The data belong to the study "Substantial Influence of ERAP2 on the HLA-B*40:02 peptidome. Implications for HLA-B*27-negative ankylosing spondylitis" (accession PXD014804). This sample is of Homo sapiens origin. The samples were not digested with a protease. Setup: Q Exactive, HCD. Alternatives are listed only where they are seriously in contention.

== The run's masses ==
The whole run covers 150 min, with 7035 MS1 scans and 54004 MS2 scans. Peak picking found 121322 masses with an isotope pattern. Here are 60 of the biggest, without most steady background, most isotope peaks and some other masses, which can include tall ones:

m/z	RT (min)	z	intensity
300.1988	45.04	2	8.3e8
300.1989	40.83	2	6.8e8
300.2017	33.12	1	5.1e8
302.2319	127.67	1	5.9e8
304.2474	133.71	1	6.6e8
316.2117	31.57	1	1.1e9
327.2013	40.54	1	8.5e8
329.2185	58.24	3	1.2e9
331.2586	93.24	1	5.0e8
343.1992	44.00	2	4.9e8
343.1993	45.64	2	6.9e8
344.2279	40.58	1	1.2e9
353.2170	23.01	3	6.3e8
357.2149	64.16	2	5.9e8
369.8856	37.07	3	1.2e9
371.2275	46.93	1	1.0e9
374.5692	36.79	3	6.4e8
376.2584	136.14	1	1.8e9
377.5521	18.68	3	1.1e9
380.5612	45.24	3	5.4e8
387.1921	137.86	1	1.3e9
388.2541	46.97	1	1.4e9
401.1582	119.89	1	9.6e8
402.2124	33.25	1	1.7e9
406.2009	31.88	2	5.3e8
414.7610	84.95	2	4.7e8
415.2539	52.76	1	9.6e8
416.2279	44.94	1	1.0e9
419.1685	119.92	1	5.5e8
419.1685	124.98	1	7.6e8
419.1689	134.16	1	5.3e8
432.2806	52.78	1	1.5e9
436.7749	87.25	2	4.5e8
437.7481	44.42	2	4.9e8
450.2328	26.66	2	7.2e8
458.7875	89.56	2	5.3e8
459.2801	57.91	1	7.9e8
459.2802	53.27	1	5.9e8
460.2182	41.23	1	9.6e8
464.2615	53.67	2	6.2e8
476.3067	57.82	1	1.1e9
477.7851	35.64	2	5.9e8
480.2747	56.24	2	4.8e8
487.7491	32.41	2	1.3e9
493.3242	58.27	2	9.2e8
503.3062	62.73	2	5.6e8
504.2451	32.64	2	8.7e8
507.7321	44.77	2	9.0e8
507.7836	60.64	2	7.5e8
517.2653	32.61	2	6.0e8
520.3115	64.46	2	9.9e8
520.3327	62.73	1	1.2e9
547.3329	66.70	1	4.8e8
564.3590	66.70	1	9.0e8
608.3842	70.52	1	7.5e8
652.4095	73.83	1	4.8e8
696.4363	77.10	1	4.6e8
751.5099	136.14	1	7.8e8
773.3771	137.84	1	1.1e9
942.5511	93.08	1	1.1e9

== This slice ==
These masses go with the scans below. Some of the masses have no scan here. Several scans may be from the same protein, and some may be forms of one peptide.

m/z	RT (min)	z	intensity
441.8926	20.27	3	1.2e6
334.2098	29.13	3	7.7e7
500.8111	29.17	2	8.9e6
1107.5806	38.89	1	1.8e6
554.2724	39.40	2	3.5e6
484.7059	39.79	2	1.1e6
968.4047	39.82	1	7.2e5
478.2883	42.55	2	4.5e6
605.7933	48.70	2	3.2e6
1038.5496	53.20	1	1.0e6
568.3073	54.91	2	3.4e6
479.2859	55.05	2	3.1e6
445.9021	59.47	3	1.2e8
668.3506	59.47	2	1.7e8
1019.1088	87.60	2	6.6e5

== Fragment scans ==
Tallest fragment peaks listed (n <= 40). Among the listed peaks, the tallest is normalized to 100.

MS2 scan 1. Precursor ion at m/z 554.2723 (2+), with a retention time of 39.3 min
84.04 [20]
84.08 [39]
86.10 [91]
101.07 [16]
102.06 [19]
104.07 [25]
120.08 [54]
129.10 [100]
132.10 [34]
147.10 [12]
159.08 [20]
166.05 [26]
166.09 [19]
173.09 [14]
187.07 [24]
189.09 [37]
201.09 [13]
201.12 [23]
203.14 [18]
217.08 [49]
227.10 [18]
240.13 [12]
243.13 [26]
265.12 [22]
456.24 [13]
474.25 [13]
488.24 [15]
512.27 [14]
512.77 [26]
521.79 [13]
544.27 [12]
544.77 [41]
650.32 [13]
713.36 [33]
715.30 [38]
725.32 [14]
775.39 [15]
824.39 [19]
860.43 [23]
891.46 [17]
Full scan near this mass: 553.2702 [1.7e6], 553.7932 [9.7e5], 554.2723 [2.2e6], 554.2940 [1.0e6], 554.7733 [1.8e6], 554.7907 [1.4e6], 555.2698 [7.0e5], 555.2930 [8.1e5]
Ranked matches:
- SEIQKLDQM(ox)	90%
Source protein: Thioredoxin domain-containing protein 9 (TXNDC9, O14530)
Fragment assignments: imm. E-H2O at 84.04; imm. K-NH3 at 84.08; imm. L/I at 86.10; imm. Q at 101.07; imm. E at 102.06; y(1)+ at 166.05; a(2)+ at 189.09; b(2)+ at 217.08; y(5)+ at 650.32; y(7)+ at 891.46

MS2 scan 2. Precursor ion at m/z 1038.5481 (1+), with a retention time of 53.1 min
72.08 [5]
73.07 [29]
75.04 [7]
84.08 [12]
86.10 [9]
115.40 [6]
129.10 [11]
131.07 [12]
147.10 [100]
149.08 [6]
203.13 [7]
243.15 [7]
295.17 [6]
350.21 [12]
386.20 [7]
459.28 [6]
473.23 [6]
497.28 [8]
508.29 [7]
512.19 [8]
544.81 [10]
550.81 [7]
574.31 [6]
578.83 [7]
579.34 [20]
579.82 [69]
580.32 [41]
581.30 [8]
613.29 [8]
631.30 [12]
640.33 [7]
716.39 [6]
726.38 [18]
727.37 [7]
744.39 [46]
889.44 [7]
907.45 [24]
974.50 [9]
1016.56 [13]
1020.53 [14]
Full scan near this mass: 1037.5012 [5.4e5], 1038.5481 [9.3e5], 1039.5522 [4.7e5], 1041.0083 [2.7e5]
Ranked matches:
- KEQSGTIYL	99%
Source protein: Nuclear pore glycoprotein p62 (NUP62, P37198)
Fragment assignments: imm. K-NH3 at 84.08; imm. L/I at 86.10; b(3)+ at 386.20; b(4)+ at 473.23; b(6)-H2O+ at 613.29; b(6)+ at 631.30; a(7)+ at 716.39; b(7)-H2O+ at 726.38; b(7)+ at 744.39; b(8)-H2O+ at 889.44; b(8)+ at 907.45; precursor-H2O+ at 1020.53

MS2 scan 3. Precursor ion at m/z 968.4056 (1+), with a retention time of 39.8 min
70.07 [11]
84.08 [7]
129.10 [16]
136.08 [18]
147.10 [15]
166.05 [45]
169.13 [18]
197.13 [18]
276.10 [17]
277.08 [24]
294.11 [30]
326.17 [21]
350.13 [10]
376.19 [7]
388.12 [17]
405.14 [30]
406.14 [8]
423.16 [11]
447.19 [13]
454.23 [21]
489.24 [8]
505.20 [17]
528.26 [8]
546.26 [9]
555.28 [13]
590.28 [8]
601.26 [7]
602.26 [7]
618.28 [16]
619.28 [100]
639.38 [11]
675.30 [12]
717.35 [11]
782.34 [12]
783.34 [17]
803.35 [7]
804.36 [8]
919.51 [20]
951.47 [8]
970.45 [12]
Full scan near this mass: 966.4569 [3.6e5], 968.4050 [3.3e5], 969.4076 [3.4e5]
Ranked matches:
- GEYPVEQM(ox)	99%
Source protein: E3 ubiquitin-protein ligase RNF144A (RNF144A, P50876)
Fragment assignments: imm. P at 70.07; imm. Y at 136.08; y(1)+ at 166.05; PV-CO internal at 169.13; PV internal at 197.13; y(2)-H2O+ at 276.10; y(2)+ at 294.11; PVE internal at 326.17; b(3)+ at 350.13; y(3)-H2O+ at 405.14; y(3)+ at 423.16; b(4)+ at 447.19; PVEQ internal at 454.23; EYPV internal at 489.24; y(4)-NH3+ at 505.20; b(5)+ at 546.26; y(5)-CH4SO+ at 555.28; y(5)-H2O+ at 601.26; y(5)+ at 619.28; b(6)+ at 675.30; y(6)+ at 782.34; b(7)+ at 803.35

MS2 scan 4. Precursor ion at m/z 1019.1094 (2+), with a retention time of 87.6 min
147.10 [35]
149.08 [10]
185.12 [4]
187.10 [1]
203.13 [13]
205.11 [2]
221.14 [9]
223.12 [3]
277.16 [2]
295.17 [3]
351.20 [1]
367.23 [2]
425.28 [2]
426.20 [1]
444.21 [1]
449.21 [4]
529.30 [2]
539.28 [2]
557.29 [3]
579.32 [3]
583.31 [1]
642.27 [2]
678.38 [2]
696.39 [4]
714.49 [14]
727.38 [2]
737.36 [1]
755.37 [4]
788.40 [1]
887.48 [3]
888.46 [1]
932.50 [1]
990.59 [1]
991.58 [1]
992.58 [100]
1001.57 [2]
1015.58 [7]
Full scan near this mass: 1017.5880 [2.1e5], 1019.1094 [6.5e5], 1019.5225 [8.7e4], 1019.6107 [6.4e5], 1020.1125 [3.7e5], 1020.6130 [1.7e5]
Ranked matches: not identified

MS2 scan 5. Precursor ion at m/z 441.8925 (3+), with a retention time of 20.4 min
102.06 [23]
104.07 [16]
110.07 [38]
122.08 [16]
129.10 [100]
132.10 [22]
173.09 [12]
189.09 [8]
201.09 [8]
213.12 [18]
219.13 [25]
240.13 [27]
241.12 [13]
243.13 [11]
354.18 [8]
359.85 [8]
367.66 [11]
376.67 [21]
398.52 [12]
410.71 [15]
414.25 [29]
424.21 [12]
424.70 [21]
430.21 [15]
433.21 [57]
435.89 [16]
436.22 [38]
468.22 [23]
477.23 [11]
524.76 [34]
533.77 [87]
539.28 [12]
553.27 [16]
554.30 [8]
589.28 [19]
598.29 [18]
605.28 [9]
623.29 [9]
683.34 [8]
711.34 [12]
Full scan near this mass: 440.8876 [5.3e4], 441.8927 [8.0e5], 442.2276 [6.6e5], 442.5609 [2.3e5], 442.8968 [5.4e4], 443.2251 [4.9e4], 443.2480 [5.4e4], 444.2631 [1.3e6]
Ranked matches:
- KEPERAQEHSL	90%
Source protein: DENN domain-containing protein 2D (DENND2D, Q9H6A0)
Fragment assignments: imm. E at 102.06; imm. H at 110.07; y(1)+ at 132.10; y(2)+ at 219.13; b(2)-H2O+ at 240.13; b(2)-NH3+ at 241.12; precursor-H2O+++ at 435.89; precursor-NH3+++ at 436.22; y(9)-H2O++ at 524.76; y(9)++ at 533.77; b(9)++ at 553.27; y(10)-H2O++ at 589.28; y(10)++ at 598.29; PERAQE internal at 711.34

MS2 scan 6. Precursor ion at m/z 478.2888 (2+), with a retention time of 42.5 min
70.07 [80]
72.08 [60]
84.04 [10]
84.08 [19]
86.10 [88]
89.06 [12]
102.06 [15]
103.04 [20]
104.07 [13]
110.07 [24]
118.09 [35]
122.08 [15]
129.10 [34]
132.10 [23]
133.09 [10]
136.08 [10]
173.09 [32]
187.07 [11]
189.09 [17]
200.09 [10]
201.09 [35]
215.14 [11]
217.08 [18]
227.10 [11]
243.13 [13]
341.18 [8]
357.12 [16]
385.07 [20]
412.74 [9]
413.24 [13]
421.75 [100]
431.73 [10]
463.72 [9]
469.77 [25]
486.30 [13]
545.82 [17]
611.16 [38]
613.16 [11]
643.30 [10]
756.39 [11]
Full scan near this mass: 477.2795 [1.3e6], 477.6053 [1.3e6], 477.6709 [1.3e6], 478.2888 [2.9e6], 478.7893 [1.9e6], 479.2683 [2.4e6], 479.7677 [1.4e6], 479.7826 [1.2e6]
Ranked matches: unknown

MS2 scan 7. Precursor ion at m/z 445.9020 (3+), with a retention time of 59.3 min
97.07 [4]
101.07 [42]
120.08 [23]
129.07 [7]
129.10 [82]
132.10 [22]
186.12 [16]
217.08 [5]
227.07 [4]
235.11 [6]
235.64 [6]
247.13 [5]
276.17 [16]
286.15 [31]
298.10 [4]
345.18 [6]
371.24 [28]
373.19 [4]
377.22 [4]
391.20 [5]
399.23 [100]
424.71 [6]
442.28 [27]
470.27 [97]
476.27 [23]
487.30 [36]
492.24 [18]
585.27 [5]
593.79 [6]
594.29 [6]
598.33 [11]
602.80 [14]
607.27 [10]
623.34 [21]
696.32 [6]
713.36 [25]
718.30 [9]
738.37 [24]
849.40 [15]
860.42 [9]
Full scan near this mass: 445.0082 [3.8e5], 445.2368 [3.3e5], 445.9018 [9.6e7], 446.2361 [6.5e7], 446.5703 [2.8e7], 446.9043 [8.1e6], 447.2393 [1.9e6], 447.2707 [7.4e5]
Ranked matches:
- REIAQDFKTDL	99%
Source protein: Histone H3.2 (H3C15, Q71DI3) (or a close relative)
Fragment assignments: imm. Q at 101.07; imm. F at 120.08; y(1)+ at 132.10; TD internal at 217.08; b(4)++ at 235.64; y(2)+ at 247.13; FK internal at 276.17; b(2)+ at 286.15; KTD internal at 345.18; a(3)+ at 371.24; FKT internal at 377.22; DFK internal at 391.20; b(3)+ at 399.23; y(7)-H2O++ at 424.71; a(4)+ at 442.28; b(4)+ at 470.27; y(4)+ at 476.27; DFKT internal at 492.24; b(10)-H2O++ at 593.79; b(10)-NH3++ at 594.29; b(5)+ at 598.33; b(10)++ at 602.80; y(5)+ at 623.34; b(6)+ at 713.36; y(6)+ at 738.37; y(7)-NH3+ at 849.40; b(7)+ at 860.42

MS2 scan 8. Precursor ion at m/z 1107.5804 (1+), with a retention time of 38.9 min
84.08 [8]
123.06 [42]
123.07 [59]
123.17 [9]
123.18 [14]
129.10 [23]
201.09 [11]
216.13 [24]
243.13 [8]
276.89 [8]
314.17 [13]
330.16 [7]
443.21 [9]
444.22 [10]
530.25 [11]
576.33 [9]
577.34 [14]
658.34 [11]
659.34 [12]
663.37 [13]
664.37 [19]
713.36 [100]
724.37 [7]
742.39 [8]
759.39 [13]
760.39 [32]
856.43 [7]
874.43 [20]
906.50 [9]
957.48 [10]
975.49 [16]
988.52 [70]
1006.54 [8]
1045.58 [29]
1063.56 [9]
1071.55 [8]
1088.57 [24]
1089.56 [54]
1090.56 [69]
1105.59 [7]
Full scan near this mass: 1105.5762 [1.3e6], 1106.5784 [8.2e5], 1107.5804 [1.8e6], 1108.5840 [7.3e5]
Ranked matches:
- SGGKNSKKSQS	85%
Fragment assignments: imm. K-NH3 at 84.08; b(5)+ at 444.22; y(5)+ at 577.34; b(7)+ at 659.34; y(6)+ at 664.37; y(7)-H2O+ at 760.39; y(8)+ at 906.50; precursor-H2O+ at 1089.56; precursor-NH3+ at 1090.56

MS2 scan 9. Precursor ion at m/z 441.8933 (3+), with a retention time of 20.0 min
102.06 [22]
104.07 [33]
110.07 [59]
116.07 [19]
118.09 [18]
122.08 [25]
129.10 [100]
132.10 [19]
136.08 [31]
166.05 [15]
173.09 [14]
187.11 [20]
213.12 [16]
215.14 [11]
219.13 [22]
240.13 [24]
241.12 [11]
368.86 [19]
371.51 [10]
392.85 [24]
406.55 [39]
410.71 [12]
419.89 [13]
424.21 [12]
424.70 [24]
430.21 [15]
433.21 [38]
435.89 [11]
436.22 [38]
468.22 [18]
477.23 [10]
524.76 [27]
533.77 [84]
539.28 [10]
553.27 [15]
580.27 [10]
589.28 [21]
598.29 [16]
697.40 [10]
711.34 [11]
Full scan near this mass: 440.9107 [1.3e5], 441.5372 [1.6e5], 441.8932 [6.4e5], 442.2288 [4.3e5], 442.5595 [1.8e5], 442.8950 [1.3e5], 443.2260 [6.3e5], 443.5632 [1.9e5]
Same precursor as scan 5 and at about the same time. Recurring here: scan 5's b(9)++, y(1)+, y(2)+, y(9)++ and y(10)++.
Ranked matches:
- KEPERAQEHSL	90%
Source protein: DENN domain-containing protein 2D (DENND2D, Q9H6A0)
Fragment assignments: imm. E at 102.06; imm. H at 110.07; y(1)+ at 132.10; y(2)+ at 219.13; b(2)-H2O+ at 240.13; b(2)-NH3+ at 241.12; precursor-H2O+++ at 435.89; precursor-NH3+++ at 436.22; y(9)-H2O++ at 524.76; y(9)++ at 533.77; b(9)++ at 553.27; y(10)-H2O++ at 589.28; y(10)++ at 598.29; PERAQE internal at 711.34

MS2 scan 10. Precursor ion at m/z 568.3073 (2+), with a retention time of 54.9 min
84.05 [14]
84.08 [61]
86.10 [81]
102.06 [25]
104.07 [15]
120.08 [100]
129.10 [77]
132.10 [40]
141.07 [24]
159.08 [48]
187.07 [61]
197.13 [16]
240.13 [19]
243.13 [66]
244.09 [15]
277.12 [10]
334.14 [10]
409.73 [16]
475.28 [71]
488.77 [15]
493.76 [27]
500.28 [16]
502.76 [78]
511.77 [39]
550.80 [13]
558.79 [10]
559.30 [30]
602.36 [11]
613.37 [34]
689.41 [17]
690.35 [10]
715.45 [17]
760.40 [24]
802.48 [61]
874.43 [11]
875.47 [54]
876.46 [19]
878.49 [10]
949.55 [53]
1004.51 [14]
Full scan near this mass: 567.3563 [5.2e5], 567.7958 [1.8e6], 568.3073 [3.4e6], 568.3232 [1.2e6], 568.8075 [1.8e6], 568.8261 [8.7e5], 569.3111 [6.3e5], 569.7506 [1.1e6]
Ranked matches:
- GEFSLRGKEL	99%
Source protein: Deoxyhypusine synthase (DHPS, P49366)
Fragment assignments: imm. E-H2O at 84.05; imm. K-NH3 at 84.08; imm. L/I at 86.10; imm. E at 102.06; imm. F at 120.08; y(1)+ at 132.10; a(2)+ at 159.08; b(2)+ at 187.07; y(2)-H2O+ at 243.13; EF internal at 277.12; b(3)+ at 334.14; y(8)++ at 475.28; b(9)-H2O++ at 493.76; b(9)++ at 502.76; precursor-H2O++ at 559.30; y(5)+ at 602.36; b(6)+ at 690.35; y(6)+ at 715.45; y(7)+ at 802.48; b(8)+ at 875.47; y(8)+ at 949.55; b(9)+ at 1004.51

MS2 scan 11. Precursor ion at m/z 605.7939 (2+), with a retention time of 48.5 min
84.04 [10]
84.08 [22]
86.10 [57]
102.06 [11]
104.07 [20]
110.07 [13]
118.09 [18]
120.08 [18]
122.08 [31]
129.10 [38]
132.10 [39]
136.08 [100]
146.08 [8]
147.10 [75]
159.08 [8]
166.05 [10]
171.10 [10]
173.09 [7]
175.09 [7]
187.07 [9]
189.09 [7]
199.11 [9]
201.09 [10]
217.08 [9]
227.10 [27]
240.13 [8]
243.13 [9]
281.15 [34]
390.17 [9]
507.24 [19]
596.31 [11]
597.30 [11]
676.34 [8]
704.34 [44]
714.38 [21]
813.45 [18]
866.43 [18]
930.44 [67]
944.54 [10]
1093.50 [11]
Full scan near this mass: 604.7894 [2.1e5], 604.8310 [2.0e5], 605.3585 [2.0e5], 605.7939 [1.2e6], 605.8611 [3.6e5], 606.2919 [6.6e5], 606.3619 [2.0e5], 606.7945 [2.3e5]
Ranked matches:
- REIM(ox)GTPEYV	90%
Source protein: Serine/threonine-protein kinase 17A (STK17A, Q9UEE5)
Fragment assignments: imm. E-H2O at 84.04; imm. L/I at 86.10; imm. E at 102.06; y(1)+ at 118.09; imm. Y at 136.08; GT internal at 159.08; TP internal at 199.11; PE internal at 227.10; EI internal at 243.13; y(2)+ at 281.15; EIM(ox) internal at 390.17; y(4)+ at 507.24; a(6)+ at 676.34; b(6)+ at 704.34; b(8)-CH4SO+ at 866.43; b(8)+ at 930.44; b(9)+ at 1093.50

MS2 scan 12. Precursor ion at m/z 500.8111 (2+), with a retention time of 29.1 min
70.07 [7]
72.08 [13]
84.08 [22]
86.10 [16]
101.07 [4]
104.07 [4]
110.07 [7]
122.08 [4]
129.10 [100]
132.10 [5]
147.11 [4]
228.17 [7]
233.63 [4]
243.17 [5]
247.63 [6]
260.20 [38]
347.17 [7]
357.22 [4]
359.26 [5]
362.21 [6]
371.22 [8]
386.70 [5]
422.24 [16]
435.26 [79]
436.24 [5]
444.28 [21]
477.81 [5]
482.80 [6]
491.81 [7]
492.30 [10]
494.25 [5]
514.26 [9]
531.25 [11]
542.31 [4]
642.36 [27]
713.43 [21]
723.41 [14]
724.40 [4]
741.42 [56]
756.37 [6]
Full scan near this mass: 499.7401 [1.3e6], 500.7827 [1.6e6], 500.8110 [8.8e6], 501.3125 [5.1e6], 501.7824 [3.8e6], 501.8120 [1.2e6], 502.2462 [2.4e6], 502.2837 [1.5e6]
Ranked matches:
- REVEKVKL	99%
Source protein: Nuclear pore glycoprotein p62 (NUP62, P37198)
Fragment assignments: imm. V at 72.08; imm. K-NH3 at 84.08; imm. L/I at 86.10; y(1)+ at 132.10; KV internal at 228.17; y(2)-NH3+ at 243.17; y(2)+ at 260.20; y(3)+ at 359.26; b(6)-H2O++ at 362.21; b(6)++ at 371.22; b(7)++ at 435.26; precursor-NH3++ at 492.30; b(4)+ at 514.26; b(5)+ at 642.36; a(6)+ at 713.43; b(6)-H2O+ at 723.41; b(6)-NH3+ at 724.40; b(6)+ at 741.42

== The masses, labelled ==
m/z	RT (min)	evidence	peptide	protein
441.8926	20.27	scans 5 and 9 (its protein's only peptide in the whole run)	KEPERAQEHSL	DENND2D (rests on one peptide)
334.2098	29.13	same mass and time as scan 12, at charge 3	REVEKVKL	NUP62
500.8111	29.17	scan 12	REVEKVKL	NUP62
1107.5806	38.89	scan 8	SGGKNSKKSQS	-
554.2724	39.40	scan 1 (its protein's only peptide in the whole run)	SEIQKLDQM(ox)	TXNDC9 (rests on one peptide)
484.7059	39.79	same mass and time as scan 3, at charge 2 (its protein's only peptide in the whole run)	GEYPVEQM(ox)	RNF144A (rests on one peptide)
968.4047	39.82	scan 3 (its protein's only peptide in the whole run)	GEYPVEQM(ox)	RNF144A (rests on one peptide)
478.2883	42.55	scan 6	unlabelled	-
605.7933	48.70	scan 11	REIM(ox)GTPEYV	STK17A
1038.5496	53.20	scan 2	KEQSGTIYL	NUP62
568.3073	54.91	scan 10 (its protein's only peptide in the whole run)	GEFSLRGKEL	DHPS (rests on one peptide)
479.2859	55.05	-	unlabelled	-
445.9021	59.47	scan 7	REIAQDFKTDL	H3C15 (or a close relative)
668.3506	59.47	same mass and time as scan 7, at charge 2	REIAQDFKTDL	H3C15 (or a close relative)
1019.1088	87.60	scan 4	unlabelled	-

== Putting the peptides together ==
- Scans 2 and 12: 2 peptides of Nuclear pore glycoprotein p62 (NUP62, P37198). These scans cover residues 377-384 and 415-423 of its 522 residues.